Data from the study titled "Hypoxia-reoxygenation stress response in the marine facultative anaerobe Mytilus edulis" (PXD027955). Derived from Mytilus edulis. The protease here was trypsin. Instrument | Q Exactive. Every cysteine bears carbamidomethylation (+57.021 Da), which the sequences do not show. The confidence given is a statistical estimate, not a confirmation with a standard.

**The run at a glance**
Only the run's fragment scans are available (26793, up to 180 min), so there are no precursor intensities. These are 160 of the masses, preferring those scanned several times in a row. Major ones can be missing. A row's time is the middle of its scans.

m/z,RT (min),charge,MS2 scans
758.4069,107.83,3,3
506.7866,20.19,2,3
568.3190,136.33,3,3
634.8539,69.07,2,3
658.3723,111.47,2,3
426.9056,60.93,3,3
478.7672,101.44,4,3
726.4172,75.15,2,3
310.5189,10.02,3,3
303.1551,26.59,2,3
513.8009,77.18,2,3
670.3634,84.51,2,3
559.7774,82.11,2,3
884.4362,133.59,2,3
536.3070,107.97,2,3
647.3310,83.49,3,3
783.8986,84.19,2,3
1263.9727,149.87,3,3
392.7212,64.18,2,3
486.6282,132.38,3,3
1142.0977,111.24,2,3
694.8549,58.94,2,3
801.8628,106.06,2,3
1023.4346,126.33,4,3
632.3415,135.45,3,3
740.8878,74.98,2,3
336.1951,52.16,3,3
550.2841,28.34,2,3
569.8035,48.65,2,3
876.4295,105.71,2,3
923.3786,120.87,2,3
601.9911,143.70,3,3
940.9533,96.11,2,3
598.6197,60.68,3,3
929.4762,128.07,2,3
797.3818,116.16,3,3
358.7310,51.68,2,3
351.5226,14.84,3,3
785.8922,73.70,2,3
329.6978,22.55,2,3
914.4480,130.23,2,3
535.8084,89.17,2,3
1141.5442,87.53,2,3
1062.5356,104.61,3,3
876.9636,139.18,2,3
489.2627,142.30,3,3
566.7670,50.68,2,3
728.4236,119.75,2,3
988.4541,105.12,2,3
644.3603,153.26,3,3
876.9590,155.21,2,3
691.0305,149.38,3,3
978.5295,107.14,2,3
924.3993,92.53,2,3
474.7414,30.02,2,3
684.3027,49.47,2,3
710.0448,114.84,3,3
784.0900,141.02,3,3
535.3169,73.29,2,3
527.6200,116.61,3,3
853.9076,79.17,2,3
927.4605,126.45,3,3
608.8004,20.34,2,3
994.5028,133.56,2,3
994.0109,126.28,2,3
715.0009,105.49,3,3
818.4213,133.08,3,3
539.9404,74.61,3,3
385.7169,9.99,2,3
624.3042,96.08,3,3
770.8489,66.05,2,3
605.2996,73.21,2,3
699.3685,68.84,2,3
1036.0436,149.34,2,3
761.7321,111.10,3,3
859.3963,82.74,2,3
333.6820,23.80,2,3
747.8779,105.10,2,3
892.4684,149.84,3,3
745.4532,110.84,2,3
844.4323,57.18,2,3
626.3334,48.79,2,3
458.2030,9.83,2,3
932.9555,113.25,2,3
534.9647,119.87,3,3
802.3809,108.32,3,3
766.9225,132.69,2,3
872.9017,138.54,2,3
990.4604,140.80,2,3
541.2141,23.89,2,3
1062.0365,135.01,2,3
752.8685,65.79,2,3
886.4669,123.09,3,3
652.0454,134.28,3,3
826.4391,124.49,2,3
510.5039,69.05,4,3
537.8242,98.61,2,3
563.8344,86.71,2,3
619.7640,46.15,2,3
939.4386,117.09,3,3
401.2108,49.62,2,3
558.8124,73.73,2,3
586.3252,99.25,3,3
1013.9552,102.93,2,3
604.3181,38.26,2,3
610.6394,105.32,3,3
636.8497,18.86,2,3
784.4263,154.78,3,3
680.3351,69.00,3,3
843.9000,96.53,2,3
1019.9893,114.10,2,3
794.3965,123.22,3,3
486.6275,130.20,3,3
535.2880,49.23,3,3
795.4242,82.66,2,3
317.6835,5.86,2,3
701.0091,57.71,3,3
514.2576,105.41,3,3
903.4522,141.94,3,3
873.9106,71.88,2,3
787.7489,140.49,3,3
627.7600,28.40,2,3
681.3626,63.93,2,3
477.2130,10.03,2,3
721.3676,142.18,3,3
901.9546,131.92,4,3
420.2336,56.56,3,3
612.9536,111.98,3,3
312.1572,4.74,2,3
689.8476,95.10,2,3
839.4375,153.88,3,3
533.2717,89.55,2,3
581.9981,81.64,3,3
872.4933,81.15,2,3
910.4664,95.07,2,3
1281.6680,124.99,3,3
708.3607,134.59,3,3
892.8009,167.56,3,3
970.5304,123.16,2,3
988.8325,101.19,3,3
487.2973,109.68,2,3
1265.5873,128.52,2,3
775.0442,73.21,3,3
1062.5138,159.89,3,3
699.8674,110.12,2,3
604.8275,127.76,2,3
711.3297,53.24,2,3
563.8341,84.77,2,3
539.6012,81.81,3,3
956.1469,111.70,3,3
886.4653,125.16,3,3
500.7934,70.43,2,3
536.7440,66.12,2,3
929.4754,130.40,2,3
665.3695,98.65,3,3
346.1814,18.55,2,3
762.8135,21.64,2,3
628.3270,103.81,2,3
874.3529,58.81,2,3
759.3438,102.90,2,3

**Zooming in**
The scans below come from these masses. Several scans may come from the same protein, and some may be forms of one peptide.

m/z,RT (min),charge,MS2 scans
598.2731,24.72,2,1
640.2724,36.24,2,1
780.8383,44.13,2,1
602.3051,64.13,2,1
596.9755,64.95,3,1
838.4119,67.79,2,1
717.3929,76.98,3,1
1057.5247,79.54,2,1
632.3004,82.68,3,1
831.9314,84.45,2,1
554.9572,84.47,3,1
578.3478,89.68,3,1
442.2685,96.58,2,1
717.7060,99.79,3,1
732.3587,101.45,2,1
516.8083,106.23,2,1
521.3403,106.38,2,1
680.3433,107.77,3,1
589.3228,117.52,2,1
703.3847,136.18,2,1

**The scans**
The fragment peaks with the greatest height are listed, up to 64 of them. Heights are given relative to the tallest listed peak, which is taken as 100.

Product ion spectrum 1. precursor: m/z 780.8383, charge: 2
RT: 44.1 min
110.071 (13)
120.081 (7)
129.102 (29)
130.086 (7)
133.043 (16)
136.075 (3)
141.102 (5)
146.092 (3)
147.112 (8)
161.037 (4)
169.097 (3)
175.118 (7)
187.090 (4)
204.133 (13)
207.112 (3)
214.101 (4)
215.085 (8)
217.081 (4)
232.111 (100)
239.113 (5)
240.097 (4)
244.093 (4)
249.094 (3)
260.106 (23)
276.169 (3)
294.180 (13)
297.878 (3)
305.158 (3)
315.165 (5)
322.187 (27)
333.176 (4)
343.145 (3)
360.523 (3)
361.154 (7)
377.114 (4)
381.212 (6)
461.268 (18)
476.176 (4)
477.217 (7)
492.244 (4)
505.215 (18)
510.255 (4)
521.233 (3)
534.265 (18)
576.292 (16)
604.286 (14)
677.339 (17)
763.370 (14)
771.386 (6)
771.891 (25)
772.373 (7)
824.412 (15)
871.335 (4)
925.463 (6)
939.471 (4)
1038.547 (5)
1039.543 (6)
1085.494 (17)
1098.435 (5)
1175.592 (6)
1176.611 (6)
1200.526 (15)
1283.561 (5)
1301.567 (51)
Leading candidate: CVTDCTFTDKEGK
Conf.: very high, 99%
Could also be: nothing close
Fragment matches: {"imm. F": 120.08, "y1-H2O": 129.10, "y1-NH3": 130.09, "a1": 133.04, "y1": 147.11, "y2": 204.13, "TD internal": 217.08, "a2": 232.11, "b2": 260.11, "y3-H2O": 315.17, "y3": 333.18, "b3-H2O": 343.15, "b3": 361.15, "TDC internal": 377.11, "y4": 461.27, "b4": 476.18, "FTDK internal": 492.24, "y5": 576.29, "y6": 677.34, "y7": 824.41, "y8": 925.46, "y9": 1085.49, "y10": 1200.53, "y11-H2O": 1283.56, "y11": 1301.57}
Further peaks fit a co-eluting peptide: QQQHVQSTLESFK, 2+, precursor 780.40. Ions: y2 294.18, y3 381.21, y4 510.26, y8 939.47, y9 1038.55

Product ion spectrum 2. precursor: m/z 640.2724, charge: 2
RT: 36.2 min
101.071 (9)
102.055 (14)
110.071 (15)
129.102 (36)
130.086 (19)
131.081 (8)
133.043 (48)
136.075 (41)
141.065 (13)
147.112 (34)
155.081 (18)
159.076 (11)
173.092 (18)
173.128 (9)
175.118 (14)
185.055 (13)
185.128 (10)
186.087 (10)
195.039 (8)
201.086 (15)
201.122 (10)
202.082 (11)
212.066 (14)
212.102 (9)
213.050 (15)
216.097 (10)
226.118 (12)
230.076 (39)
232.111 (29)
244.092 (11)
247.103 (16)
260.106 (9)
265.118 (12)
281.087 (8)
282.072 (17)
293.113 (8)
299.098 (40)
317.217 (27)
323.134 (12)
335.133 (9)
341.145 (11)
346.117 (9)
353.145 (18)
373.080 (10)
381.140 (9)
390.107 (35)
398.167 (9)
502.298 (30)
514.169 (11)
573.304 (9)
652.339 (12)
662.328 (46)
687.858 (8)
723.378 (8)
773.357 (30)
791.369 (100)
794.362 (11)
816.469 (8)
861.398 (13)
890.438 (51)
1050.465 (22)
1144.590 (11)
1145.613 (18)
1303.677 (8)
Leading candidate: DNCVECGQGLK
Conf.: very high, 99%
Could also be: nothing close
Fragment matches: {"imm. Q": 101.07, "imm. E": 102.06, "y1-H2O": 129.10, "y1-NH3": 130.09, "imm. C(cam)": 133.04, "y1": 147.11, "GQ internal": 186.09, "a2": 202.08, "b2-H2O": 212.07, "b2-NH3": 213.05, "b2": 230.08, "CV-CO internal": 232.11, "CV internal": 260.11, "y3": 317.22, "CGQ internal": 346.12, "b3-NH3": 373.08, "b3": 390.11, "y5": 502.30, "y6": 662.33, "y7-H2O": 773.36, "y7": 791.37, "y8": 890.44, "y9": 1050.47}

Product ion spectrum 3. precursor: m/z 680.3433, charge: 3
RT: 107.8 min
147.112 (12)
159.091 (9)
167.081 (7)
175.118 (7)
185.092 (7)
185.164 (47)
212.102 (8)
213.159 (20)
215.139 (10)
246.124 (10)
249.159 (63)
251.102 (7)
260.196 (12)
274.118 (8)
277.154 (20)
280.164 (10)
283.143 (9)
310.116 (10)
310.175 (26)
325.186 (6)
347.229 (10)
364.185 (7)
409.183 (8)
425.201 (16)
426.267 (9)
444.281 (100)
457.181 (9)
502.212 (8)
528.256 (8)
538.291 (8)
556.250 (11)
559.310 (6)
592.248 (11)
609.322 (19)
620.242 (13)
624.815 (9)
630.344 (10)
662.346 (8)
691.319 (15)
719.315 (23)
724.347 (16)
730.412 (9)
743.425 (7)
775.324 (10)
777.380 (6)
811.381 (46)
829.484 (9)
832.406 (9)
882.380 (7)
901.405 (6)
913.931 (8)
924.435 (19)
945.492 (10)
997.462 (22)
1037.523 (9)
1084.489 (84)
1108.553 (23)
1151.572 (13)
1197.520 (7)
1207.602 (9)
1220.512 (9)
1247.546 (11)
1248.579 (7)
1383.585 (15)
Leading candidate: VLYFGDHVYSDLADPSLK
Conf.: very high, 99%
Could also be: nothing close
Fragment matches: {"y1": 147.11, "a2": 185.16, "b2": 213.16, "y2": 260.20, "GDH internal": 310.12, "y3": 347.23, "GDHV internal": 409.18, "y4-H2O": 426.27, "y4": 444.28, "FGDH internal": 457.18, "y5": 559.31, "y6": 630.34, "y7": 743.43, "b7": 832.41, "y16++": 913.93, "y9": 945.49, "y10": 1108.55}

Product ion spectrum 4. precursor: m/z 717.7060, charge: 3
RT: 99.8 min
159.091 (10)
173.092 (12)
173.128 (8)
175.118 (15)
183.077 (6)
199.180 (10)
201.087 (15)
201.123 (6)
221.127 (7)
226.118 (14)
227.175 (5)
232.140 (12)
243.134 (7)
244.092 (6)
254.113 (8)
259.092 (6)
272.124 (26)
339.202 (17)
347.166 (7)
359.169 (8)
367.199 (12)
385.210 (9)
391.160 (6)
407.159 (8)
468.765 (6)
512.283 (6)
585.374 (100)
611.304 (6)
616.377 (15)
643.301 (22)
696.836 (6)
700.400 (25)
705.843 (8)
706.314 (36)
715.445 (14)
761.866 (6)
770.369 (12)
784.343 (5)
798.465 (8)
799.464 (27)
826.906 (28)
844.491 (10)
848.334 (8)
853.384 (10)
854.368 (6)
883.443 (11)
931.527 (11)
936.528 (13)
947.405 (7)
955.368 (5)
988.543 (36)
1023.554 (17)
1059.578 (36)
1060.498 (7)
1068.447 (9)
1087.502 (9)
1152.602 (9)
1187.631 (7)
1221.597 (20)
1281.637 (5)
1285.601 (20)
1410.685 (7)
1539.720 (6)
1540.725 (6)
Leading candidate: EAALIIEEEESHVDPTLVR with an M+1 precursor
Conf.: very high, 99%
Could also be: nothing close
Fragment matches: {"a2": 173.09, "y1": 175.12, "b2-H2O": 183.08, "LI-CO internal": 199.18, "b2": 201.09, "LI internal": 227.18, "IE internal": 243.13, "b3-H2O": 254.11, "EE internal": 259.09, "b3": 272.12, "b4-H2O": 367.20, "b4": 385.21, "y8++": 468.77, "y9++": 512.28, "y5": 585.37, "y12-H2O++": 696.84, "y6": 700.40, "y12++": 705.84, "y13-NH3++": 761.87, "y13++": 770.37, "y7": 799.46, "y14++": 826.91, "y15++": 883.44, "y8": 936.53, "y9": 1023.55, "y10": 1152.60, "y11": 1281.64, "y12": 1410.69, "y13": 1539.72, "y13 iso1": 1540.73}

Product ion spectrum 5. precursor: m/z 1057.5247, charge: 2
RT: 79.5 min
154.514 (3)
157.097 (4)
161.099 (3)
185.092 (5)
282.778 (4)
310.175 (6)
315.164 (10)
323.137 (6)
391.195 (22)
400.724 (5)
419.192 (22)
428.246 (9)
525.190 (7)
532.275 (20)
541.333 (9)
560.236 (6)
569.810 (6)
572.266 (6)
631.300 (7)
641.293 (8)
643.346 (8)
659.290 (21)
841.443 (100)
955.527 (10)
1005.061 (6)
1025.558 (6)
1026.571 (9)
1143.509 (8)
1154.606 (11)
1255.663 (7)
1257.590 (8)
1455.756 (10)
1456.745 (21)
Leading candidate: SPSSSNVSNTGAAIPTGYLYK
Conf.: high, 90%
Could also be: nothing close
Fragment matches: {"a2": 157.10, "b2": 185.09, "y2": 310.18, "PTGY internal": 419.19, "PTGYL internal": 532.28, "b6": 560.24, "PSSSNV internal": 572.27, "a7": 631.30, "b7-H2O": 641.29, "y5": 643.35, "b7": 659.29, "y7": 841.44, "y9": 1025.56, "b13-NH3": 1143.51, "y14": 1455.76}

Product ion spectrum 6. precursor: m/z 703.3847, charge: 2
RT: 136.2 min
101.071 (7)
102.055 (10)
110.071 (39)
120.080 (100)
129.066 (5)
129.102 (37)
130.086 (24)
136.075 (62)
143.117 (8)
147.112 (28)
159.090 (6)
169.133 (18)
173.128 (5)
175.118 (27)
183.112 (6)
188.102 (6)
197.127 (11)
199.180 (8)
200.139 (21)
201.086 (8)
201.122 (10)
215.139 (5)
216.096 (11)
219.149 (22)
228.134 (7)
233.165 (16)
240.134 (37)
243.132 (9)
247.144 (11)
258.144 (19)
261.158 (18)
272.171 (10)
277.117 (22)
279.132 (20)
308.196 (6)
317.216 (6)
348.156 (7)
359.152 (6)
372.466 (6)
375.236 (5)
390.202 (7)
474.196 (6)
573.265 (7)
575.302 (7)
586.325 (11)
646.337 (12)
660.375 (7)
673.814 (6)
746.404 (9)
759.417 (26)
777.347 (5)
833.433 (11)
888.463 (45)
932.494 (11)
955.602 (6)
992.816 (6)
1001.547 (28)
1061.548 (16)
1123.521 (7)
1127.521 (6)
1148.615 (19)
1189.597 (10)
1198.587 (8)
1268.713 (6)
Leading candidate: GSIFLELAEEAVK
Conf.: very high, 99%
Could also be: nothing close
Fragment matches: {"imm. E": 102.06, "imm. F": 120.08, "y1-H2O": 129.10, "y1-NH3": 130.09, "y1": 147.11, "b3-H2O": 240.13, "b3": 258.14, "y3": 317.22, "FLE internal": 390.20, "y5": 575.30, "y6": 646.34, "y7": 759.42, "y8": 888.46, "y9": 1001.55, "y10": 1148.62}

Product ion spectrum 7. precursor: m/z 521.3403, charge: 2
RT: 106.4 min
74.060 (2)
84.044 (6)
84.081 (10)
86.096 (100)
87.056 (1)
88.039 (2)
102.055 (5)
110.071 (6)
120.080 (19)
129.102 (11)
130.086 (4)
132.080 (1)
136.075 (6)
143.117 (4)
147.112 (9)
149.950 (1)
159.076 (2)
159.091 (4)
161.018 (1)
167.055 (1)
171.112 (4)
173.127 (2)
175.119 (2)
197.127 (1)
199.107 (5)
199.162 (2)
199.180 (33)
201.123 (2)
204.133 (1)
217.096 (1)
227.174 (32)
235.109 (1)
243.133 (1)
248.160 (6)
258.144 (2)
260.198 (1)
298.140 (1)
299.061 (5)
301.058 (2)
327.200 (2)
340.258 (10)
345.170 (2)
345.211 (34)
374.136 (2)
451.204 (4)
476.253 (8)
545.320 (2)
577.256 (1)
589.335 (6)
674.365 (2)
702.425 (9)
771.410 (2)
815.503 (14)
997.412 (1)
Leading candidate: ILILLMPTK
Conf.: very high, 99%
Could also be: nothing close
Fragment matches: {"imm. T": 74.06, "imm. K-NH3": 84.08, "imm. L/I": 86.10, "y1-H2O": 129.10, "y1-NH3": 130.09, "y1": 147.11, "PT-CO internal": 171.11, "PT internal": 199.11, "a2": 199.18, "b2": 227.17, "y2": 248.16, "y3-H2O": 327.20, "b3": 340.26, "y3": 345.21, "y4": 476.25, "y5": 589.34, "y6": 702.43, "y7": 815.50}

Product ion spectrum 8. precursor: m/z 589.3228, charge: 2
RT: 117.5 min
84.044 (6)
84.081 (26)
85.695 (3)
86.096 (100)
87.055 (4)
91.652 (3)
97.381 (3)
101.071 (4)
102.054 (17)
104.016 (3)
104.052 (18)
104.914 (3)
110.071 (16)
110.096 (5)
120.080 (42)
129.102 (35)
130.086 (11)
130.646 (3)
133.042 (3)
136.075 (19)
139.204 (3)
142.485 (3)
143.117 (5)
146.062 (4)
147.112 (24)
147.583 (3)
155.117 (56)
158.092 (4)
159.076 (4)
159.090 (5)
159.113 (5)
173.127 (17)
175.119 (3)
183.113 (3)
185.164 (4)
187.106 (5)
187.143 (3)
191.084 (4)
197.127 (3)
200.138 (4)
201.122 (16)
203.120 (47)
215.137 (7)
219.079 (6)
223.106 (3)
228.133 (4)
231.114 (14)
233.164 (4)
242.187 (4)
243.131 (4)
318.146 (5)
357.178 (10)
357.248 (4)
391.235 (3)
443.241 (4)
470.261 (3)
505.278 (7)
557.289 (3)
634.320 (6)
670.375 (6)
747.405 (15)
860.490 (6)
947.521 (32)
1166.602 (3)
Leading candidate: VMSLLENLMK
Conf.: very high, 99%
Could also be: nothing close
Fragment matches: {"imm. E-H2O": 84.04, "imm. K-NH3": 84.08, "imm. L/I": 86.10, "imm. N": 87.06, "imm. E": 102.05, "imm. M": 104.05, "y1-H2O": 129.10, "y1-NH3": 130.09, "y1": 147.11, "SL-CO internal": 173.13, "SL-H2O internal": 183.11, "MS-CO internal": 191.08, "NL-CO internal": 200.14, "SL internal": 201.12, "a2": 203.12, "LE-CO internal": 215.14, "MS internal": 219.08, "NL internal": 228.13, "b2": 231.11, "LE internal": 243.13, "b3": 318.15, "LEN internal": 357.18, "y3": 391.24, "LLEN internal": 470.26, "y4": 505.28, "y5": 634.32, "y6": 747.41, "y7": 860.49, "y8": 947.52}

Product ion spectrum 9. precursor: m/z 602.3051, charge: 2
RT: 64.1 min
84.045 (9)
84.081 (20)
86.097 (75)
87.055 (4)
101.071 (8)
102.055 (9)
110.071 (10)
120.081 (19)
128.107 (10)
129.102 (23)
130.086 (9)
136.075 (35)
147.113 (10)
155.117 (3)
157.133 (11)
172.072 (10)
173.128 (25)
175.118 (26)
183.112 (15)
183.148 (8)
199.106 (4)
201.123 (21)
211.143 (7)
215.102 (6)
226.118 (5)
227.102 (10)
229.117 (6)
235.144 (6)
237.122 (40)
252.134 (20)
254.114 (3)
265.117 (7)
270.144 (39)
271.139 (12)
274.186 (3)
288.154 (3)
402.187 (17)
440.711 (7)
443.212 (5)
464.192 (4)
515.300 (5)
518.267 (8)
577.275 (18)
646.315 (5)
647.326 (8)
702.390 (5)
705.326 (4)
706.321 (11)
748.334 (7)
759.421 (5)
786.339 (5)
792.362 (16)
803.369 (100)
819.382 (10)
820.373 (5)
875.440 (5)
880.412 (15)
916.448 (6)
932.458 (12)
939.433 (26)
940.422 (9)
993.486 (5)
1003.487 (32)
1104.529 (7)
Leading candidate: VTSLPEICER
Conf.: very high, 99%
Could also be: nothing close
Fragment matches: {"imm. E-H2O": 84.05, "imm. L/I": 86.10, "imm. E": 102.06, "a2": 173.13, "y1": 175.12, "b2-H2O": 183.11, "LP-CO internal": 183.15, "PE-CO internal": 199.11, "b2": 201.12, "LP internal": 211.14, "PE internal": 227.10, "b3-H2O": 270.14, "b3": 288.15, "y6++": 402.19, "y3": 464.19, "y4": 577.28, "y5": 706.32, "y6-NH3": 786.34, "y6": 803.37, "y7": 916.45, "y8": 1003.49, "y9": 1104.53}

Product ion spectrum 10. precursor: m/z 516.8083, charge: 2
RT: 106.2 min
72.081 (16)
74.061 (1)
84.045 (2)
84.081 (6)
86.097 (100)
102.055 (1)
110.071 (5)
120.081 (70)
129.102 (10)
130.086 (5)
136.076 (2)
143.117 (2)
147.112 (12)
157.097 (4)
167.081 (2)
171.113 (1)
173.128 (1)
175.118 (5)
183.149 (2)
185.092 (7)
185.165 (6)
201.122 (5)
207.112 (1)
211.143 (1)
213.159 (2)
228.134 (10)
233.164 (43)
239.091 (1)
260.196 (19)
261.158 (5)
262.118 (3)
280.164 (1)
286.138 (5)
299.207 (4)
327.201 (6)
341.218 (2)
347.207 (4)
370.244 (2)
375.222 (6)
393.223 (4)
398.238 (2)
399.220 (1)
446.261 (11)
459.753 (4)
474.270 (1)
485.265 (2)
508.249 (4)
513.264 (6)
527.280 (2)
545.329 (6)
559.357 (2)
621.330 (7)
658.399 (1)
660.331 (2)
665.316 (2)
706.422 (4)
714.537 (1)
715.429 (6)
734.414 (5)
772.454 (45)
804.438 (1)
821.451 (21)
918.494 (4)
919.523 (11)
Leading candidate: LFGGLVADIK
Conf.: very high, 99%
Could also be: nothing close
Fragment matches: {"imm. V": 72.08, "imm. K-NH3": 84.08, "imm. L/I": 86.10, "imm. F": 120.08, "y1-H2O": 129.10, "y1-NH3": 130.09, "GL-CO internal": 143.12, "y1": 147.11, "GL internal": 171.11, "LV-CO internal": 185.17, "LV internal": 213.16, "GGL internal": 228.13, "a2": 233.16, "y2": 260.20, "b2": 261.16, "FGG internal": 262.12, "VAD internal": 286.14, "GGLV internal": 327.20, "GLVA internal": 341.22, "y3": 375.22, "LVAD internal": 399.22, "y4": 446.26, "y5": 545.33, "b7": 658.40, "y7": 715.43, "y8": 772.45, "y9": 919.52}

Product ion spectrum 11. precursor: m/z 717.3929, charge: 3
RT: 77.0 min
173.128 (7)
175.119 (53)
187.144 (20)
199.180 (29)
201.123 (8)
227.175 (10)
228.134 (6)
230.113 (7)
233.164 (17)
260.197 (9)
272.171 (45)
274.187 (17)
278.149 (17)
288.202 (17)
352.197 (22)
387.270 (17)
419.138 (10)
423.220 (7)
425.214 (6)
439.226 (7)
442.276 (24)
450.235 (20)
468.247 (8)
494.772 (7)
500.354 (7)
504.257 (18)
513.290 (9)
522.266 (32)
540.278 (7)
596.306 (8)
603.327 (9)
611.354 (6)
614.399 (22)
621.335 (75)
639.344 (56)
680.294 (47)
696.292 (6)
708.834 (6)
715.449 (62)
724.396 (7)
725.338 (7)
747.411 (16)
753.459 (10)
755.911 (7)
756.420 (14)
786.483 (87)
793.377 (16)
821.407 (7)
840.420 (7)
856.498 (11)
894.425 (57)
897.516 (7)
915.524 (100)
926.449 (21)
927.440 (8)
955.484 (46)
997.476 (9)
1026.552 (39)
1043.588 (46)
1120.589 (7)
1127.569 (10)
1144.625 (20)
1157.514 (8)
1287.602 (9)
Leading candidate: TLHSTVPPTATQEATNLLVR with an M+1 precursor
Conf.: very high, 99%
Could also be: nothing close
Fragment matches: {"TV-CO internal": 173.13, "y1": 175.12, "a2": 187.14, "LL-CO internal": 199.18, "TV internal": 201.12, "LL internal": 227.18, "NL internal": 228.13, "TQ internal": 230.11, "y2": 274.19, "b3": 352.20, "y3": 387.27, "HSTV internal": 425.21, "b4": 439.23, "PPTAT internal": 468.25, "y4": 500.35, "y9-H2O++": 513.29, "b5-H2O": 522.27, "b5": 540.28, "PPTATQ internal": 596.31, "a6": 611.35, "y5": 614.40, "b6-H2O": 621.34, "b6": 639.34, "y6": 715.45, "y14-NH3++": 747.41, "y14++": 755.91, "y7": 786.48, "y8-H2O": 897.52, "y8": 915.52, "y9-NH3": 1026.55, "y9": 1043.59, "y10": 1144.63}

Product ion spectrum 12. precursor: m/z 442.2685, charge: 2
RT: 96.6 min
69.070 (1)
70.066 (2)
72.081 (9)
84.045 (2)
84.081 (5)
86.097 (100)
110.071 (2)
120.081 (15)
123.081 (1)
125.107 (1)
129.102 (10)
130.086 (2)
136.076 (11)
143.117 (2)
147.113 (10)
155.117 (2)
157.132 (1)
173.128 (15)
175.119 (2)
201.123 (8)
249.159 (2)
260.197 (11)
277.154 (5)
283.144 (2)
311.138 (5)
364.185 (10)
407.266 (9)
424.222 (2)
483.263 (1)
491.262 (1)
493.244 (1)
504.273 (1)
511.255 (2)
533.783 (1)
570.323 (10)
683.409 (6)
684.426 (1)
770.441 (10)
Leading candidate: LSIYFLK
Conf.: very high, 99%
Could also be: nothing close
Fragment matches: {"imm. K-NH3": 84.08, "imm. L/I": 86.10, "imm. F": 120.08, "y1-H2O": 129.10, "y1-NH3": 130.09, "imm. Y": 136.08, "y1": 147.11, "a2": 173.13, "b2": 201.12, "y2": 260.20, "y4-NH3++": 277.15, "YF-CO internal": 283.14, "YF internal": 311.14, "SIY internal": 364.19, "y3": 407.27, "IYF internal": 424.22, "SIYF internal": 511.26, "y4": 570.32, "y5": 683.41, "y6": 770.44}

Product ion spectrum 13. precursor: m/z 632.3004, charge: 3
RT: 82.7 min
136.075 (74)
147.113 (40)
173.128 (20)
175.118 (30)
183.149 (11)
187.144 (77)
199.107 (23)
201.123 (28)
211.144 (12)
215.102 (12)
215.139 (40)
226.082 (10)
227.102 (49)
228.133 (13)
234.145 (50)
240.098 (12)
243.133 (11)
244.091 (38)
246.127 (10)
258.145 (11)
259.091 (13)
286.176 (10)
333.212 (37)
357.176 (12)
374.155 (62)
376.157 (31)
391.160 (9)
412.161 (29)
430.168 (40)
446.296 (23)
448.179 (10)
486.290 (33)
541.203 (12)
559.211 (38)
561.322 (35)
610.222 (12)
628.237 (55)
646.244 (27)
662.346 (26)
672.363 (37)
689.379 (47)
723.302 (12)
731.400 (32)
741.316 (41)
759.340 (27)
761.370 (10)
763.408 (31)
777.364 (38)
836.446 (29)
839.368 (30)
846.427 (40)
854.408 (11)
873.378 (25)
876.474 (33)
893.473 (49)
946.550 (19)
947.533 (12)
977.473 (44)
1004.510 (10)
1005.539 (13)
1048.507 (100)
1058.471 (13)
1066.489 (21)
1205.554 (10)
Leading candidate: EYHESLNQ(deam)GFQDIVSK
Conf.: low, 40%
Could also be: EYHESLNQGFQDIVSK with an M+1 precursor, very low, 35%; EYHESLN(deam)QGFQDIVSK, very low, 15%
Fragment matches, taking the likeliest candidate: {"imm. Y": 136.08, "y1": 147.11, "SL-CO internal": 173.13, "SL internal": 201.12, "y4-NH3++": 215.14, "LN internal": 228.13, "y2": 234.15, "NQ(deam) internal": 244.09, "y3": 333.21, "LNQ(deam) internal": 357.18, "FQD internal": 391.16, "b3-H2O": 412.16, "b3": 430.17, "y4": 446.30, "NQ(deam)GF internal": 448.18, "b4-H2O": 541.20, "b4": 559.21, "y5": 561.32, "b5-H2O": 628.24, "b5": 646.24, "y6-NH3": 672.36, "y6": 689.38, "b6-H2O": 741.32, "b6": 759.34, "y7": 836.45, "b7": 873.38, "y8": 893.47, "y9-H2O": 1004.51}

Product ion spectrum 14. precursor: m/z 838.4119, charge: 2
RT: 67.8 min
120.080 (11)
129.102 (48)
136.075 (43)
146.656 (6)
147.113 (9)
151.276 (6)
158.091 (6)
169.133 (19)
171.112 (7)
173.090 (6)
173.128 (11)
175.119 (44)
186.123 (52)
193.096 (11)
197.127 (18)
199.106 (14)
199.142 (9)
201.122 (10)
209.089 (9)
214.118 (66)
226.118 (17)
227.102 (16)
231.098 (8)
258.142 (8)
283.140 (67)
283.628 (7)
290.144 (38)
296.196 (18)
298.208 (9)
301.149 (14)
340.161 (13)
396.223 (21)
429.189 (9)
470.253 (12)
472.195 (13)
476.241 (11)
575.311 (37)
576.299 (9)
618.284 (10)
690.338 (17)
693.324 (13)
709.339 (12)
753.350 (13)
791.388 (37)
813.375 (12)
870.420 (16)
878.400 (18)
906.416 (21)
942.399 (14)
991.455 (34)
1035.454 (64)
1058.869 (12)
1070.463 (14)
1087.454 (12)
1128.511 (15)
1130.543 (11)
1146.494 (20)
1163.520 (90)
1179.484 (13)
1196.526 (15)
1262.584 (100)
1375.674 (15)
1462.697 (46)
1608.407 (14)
Leading candidate: NVSIVQEDTDVATER
Conf.: very high, 99%
Could also be: nothing close
Fragment matches: {"y1-NH3": 158.09, "VA internal": 171.11, "AT internal": 173.09, "SI-CO internal": 173.13, "y1": 175.12, "a2": 186.12, "SI internal": 201.12, "b2": 214.12, "TE internal": 231.10, "b3-H2O": 283.14, "b3": 301.15, "b4-H2O": 396.22, "y4": 476.24, "y5": 575.31, "y6": 690.34, "y7": 791.39, "y8": 906.42, "y9": 1035.45, "y10-NH3": 1146.49, "y10": 1163.52, "y11": 1262.58, "y12": 1375.67, "y13": 1462.70}

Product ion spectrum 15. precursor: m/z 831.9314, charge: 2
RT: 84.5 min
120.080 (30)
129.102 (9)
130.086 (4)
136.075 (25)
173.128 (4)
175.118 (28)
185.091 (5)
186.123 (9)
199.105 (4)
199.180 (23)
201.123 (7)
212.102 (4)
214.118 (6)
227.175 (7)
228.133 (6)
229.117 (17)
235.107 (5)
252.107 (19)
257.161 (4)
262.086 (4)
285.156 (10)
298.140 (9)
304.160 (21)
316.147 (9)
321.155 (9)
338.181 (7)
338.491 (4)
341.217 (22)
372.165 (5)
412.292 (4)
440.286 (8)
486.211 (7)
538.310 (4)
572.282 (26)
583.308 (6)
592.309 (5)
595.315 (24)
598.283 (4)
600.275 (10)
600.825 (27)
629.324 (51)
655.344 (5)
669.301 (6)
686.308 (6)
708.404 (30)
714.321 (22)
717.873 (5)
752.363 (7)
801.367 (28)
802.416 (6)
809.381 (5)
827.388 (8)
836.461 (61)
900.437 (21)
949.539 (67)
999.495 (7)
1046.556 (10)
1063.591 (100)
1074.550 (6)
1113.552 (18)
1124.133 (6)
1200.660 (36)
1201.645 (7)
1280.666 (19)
Leading candidate: LDSFHNIQLGTVYR
Conf.: very high, 99%
Could also be: nothing close
Fragment matches: {"imm. F": 120.08, "imm. Y": 136.08, "y1": 175.12, "a2": 201.12, "NI internal": 228.13, "b2": 229.12, "SF internal": 235.11, "HN internal": 252.11, "b3-H2O": 298.14, "b3": 316.15, "y2-NH3": 321.16, "y2": 338.18, "SFH internal": 372.17, "SFHN internal": 486.21, "a5": 572.28, "y10-NH3++": 592.31, "y5": 595.32, "b5": 600.28, "y10++": 600.83, "y6": 708.40, "b6": 714.32, "y12++": 717.87, "b7-H2O": 809.38, "b7": 827.39, "y7": 836.46, "y8": 949.54, "y9-NH3": 1046.56, "y9": 1063.59, "y10": 1200.66}

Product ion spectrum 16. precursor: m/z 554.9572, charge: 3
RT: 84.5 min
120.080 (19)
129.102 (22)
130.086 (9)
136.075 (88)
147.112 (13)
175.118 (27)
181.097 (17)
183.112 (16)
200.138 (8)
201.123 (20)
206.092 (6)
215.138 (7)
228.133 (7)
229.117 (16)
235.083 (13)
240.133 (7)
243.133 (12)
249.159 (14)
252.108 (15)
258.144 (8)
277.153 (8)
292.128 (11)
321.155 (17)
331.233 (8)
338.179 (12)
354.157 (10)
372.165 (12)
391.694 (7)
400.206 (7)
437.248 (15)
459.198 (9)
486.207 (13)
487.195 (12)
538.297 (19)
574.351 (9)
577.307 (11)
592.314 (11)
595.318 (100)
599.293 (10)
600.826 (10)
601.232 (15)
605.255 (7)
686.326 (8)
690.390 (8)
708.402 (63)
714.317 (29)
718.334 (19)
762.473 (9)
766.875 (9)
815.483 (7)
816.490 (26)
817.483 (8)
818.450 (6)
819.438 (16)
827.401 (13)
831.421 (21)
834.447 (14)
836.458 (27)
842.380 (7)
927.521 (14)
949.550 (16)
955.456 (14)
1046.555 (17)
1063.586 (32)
The same neutral mass as scan 15, in a different charge state and at about the same time. Shared peaks include that scan's y1, y2, y5, y6, y7, y8, y9 and y10++.
Leading candidate: LDSFHNIQLGTVYR
Conf.: very high, 99%
Could also be: nothing close
Fragment matches: {"imm. F": 120.08, "imm. Y": 136.08, "y1": 175.12, "NI-CO internal": 200.14, "a2": 201.12, "NI internal": 228.13, "b2": 229.12, "GTV-H2O internal": 240.13, "HN internal": 252.11, "GTV internal": 258.14, "y2-NH3": 321.16, "y2": 338.18, "SFH-H2O internal": 354.16, "SFH internal": 372.17, "y3": 437.25, "SFHN internal": 486.21, "DSFH internal": 487.20, "y4": 538.30, "y5-H2O": 577.31, "y10-NH3++": 592.31, "y5": 595.32, "y10++": 600.83, "a6": 686.33, "y6-H2O": 690.39, "y6": 708.40, "b6": 714.32, "y13-NH3++": 766.88, "y7-H2O": 818.45, "y7-NH3": 819.44, "b7": 827.40, "y7": 836.46, "y8": 949.55, "b8": 955.46, "y9-NH3": 1046.56, "y9": 1063.59}

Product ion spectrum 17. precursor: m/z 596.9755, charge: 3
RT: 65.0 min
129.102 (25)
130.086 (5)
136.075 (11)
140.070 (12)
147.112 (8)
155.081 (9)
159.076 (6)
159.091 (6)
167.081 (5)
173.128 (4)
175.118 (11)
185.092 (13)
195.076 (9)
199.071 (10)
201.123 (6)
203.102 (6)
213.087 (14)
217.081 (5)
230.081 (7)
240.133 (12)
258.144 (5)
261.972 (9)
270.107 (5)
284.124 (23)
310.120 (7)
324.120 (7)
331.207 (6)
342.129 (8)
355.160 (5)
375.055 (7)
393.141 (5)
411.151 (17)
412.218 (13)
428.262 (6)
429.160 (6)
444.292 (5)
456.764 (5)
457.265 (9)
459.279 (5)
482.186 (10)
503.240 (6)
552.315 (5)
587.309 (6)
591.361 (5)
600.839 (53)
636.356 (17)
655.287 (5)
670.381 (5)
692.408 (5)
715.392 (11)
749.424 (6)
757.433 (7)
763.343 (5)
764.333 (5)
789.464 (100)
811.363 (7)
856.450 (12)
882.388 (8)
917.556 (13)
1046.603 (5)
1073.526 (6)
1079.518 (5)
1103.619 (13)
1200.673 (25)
Leading candidate: ETESAAPGEKPTFLGVR
Conf.: very high, 99%
Could also be: nothing close
Fragment matches: {"PG internal": 155.08, "SA internal": 159.08, "y1": 175.12, "ES-H2O internal": 199.07, "a2": 203.10, "b2-H2O": 213.09, "ES internal": 217.08, "AAP internal": 240.13, "EK internal": 258.14, "PGE internal": 284.12, "y3": 331.21, "b3-H2O": 342.13, "APGE internal": 355.16, "PGEK internal": 412.22, "b4-H2O": 429.16, "y4": 444.29, "y8++": 459.28, "y10++": 552.32, "y5": 591.36, "y11++": 600.84, "y12++": 636.36, "y6": 692.41, "y14++": 715.39, "y7": 789.46, "y8": 917.56, "y9": 1046.60, "y10": 1103.62, "y11": 1200.67}

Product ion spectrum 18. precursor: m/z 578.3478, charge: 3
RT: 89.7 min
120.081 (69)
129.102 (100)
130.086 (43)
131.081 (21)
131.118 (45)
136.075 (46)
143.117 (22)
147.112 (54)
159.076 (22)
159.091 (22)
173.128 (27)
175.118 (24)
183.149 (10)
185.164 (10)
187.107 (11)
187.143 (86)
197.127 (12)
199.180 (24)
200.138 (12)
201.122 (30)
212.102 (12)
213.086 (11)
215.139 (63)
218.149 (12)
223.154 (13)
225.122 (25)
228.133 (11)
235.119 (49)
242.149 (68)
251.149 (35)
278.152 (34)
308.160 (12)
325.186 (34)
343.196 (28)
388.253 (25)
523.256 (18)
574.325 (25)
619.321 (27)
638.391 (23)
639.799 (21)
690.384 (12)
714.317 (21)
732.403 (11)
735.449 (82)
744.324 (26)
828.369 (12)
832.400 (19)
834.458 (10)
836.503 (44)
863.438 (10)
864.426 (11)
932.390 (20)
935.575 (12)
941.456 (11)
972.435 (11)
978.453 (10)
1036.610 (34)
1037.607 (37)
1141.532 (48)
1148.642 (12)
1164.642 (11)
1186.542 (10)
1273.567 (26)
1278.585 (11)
Leading candidate: IQTLLQTVTPHIIQK
Conf.: very high, 99%
Could also be: nothing close
Fragment matches: {"y1-H2O": 129.10, "y1-NH3": 130.09, "y1": 147.11, "b2-NH3": 225.12, "b2": 242.15, "b3-H2O": 325.19, "b3": 343.20, "y3": 388.25, "y10-NH3++": 574.33, "y5": 638.39, "y6": 735.45, "y7": 836.50, "y8": 935.58, "y9": 1036.61, "y9 iso1": 1037.61}

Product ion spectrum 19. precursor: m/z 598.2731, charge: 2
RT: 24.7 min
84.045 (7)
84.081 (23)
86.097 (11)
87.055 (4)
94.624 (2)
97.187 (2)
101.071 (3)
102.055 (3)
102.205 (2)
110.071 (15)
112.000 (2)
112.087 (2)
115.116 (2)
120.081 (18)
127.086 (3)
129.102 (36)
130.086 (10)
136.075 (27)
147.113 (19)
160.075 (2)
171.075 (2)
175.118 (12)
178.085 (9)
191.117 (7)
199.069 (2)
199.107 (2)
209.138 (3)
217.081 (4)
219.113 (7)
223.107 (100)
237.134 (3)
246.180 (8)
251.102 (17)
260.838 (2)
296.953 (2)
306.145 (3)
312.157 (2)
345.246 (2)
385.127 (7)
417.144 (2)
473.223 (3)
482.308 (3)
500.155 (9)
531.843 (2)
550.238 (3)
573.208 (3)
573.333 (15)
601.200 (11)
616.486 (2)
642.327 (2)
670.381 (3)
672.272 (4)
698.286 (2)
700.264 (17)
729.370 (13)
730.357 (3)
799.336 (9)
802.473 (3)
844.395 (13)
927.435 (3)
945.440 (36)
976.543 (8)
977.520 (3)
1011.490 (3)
Leading candidate: SYTDSCHVVK
Conf.: very high, 99%
Could also be: nothing close
Fragment matches: {"imm. K-NH3": 84.08, "imm. H": 110.07, "y1-H2O": 129.10, "y1-NH3": 130.09, "imm. Y": 136.08, "y1": 147.11, "TD-H2O internal": 199.07, "HV-CO internal": 209.14, "TD internal": 217.08, "a2": 223.11, "HV internal": 237.13, "y2": 246.18, "b2": 251.10, "y3": 345.25, "SCH internal": 385.13, "b7-H2O++": 417.14, "y8++": 473.22, "y4": 482.31, "DSCH internal": 500.16, "y5": 642.33, "y6": 729.37, "y7": 844.40, "y8-H2O": 927.44, "y8": 945.44}
Further peaks fit a co-eluting peptide: FASSTKPTLSR, 2+, precursor 597.83. Ions: y1 175.12, b2 219.11, b3 306.15, y5 573.33, y7 802.47, y9 976.54

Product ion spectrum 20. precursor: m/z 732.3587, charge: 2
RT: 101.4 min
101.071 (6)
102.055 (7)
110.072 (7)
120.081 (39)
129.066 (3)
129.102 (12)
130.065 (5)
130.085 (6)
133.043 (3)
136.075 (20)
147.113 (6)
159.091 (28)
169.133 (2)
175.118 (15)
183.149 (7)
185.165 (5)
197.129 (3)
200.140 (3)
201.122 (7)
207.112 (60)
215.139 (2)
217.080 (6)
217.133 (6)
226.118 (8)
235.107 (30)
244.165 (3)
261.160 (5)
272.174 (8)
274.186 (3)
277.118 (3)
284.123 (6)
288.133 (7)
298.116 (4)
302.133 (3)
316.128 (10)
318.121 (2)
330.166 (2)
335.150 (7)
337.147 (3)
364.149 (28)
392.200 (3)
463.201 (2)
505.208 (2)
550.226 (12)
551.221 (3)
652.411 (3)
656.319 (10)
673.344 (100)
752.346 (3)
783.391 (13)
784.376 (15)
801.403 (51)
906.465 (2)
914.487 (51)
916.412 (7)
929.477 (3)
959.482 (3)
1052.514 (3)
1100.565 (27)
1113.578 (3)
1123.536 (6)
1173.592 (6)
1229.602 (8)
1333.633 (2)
Leading candidate: SFEWIQPQICR
Conf.: very high, 99%
Could also be: nothing close
Fragment matches: {"imm. Q": 101.07, "imm. E": 102.06, "imm. F": 120.08, "imm. C(cam)": 133.04, "imm. W": 159.09, "y1": 175.12, "a2": 207.11, "QP internal": 226.12, "b2": 235.11, "FE internal": 277.12, "EW-CO internal": 288.13, "EW-H2O internal": 298.12, "EW internal": 316.13, "y2-NH3": 318.12, "y2": 335.15, "b3": 364.15, "b4": 550.23, "y5-NH3": 656.32, "y5": 673.34, "y6-NH3": 784.38, "y6": 801.40, "y7": 914.49, "y8": 1100.57, "y9": 1229.60}

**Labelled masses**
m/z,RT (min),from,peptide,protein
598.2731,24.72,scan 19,SYTDSCHVVK,DOCK9_10_11 (A0A8S3VSX7)
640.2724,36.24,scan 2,DNCVECGQGLK,MRH domain-containing protein (A0A8S3V980)
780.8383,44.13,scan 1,CVTDCTFTDKEGK,MRH domain-containing protein (A0A8S3V980)
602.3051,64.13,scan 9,VTSLPEICER,DOCK9_10_11 (A0A8S3VSX7)
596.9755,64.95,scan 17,ETESAAPGEKPTFLGVR,Anion exchange protein (A0A8S3UE37)
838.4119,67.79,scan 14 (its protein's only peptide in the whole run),NVSIVQEDTDVATER,ABCA3 (A0A8S3QMJ0) (rests on one peptide)
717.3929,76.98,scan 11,TLHSTVPPTATQEATNLLVR with an M+1 precursor,DOCK9_10_11 (A0A8S3VSX7)
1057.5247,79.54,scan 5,SPSSSNVSNTGAAIPTGYLYK,DOCK9_10_11 (A0A8S3VSX7)
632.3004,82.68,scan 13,EYHESLNQ(deam)GFQDIVSK (uncertain),DOCK9_10_11 (A0A8S3VSX7)
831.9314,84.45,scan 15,LDSFHNIQLGTVYR,"5'-nucleotidase domain-containing protein 3,5'-nucleotidase domain-containing protein 2 (A0A8S3TFP5)"
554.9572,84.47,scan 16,LDSFHNIQLGTVYR,"5'-nucleotidase domain-containing protein 3,5'-nucleotidase domain-containing protein 2 (A0A8S3TFP5)"
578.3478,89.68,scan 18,IQTLLQTVTPHIIQK,DOCK9_10_11 (A0A8S3VSX7)
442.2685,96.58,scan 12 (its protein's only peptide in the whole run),LSIYFLK,"UPF0669 protein C6orf120 homolog,UPF0669 protein v1g209471 (A0A8S3U9Q9) (rests on one peptide)"
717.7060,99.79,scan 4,EAALIIEEEESHVDPTLVR with an M+1 precursor,Anion exchange protein (A0A8S3UE37)
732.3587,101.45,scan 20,SFEWIQPQICR,MRH domain-containing protein (A0A8S3V980)
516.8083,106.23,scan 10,LFGGLVADIK,Anion exchange protein (A0A8S3UE37)
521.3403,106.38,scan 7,ILILLMPTK,Anion exchange protein (A0A8S3UE37)
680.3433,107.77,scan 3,VLYFGDHVYSDLADPSLK,"5'-nucleotidase domain-containing protein 3,5'-nucleotidase domain-containing protein 2 (A0A8S3TFP5)"
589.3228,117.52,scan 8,VMSLLENLMK,"5'-nucleotidase domain-containing protein 3,5'-nucleotidase domain-containing protein 2 (A0A8S3TFP5)"
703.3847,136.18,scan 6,GSIFLELAEEAVK,DOCK9_10_11 (A0A8S3VSX7)

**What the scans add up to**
- Scans 1, 2 and 20: 3 peptides of MRH domain-containing protein (MEDL_66244, A0A8S3V980). These scans cover residues 340-350, 624-634 and 642-654 of its 974 residues.
- Scans 3, 8, 15 and 16: 3 peptides of 5'-nucleotidase domain-containing protein 3,5'-nucleotidase domain-containing protein 2 (MEDL_45069, A0A8S3TFP5). These scans cover residues 147-160, 262-271 and 366-383 of its 515 residues.
- Scans 4, 7, 10 and 17: 4 peptides of Anion exchange protein (MEDL_56177, A0A8S3UE37). These scans cover residues 424-442, 446-455, 877-893 and 945-953 of its 1140 residues.
- Scans 5, 6, 9, 11, 13, 18 and 19: 7 peptides of DOCK9_10_11 (MEDL_69289, A0A8S3VSX7). These scans cover residues 84-103, 108-117, 222-234, 970-984, 1202-1222, 1769-1778 and 1989-2004 of its 2043 residues.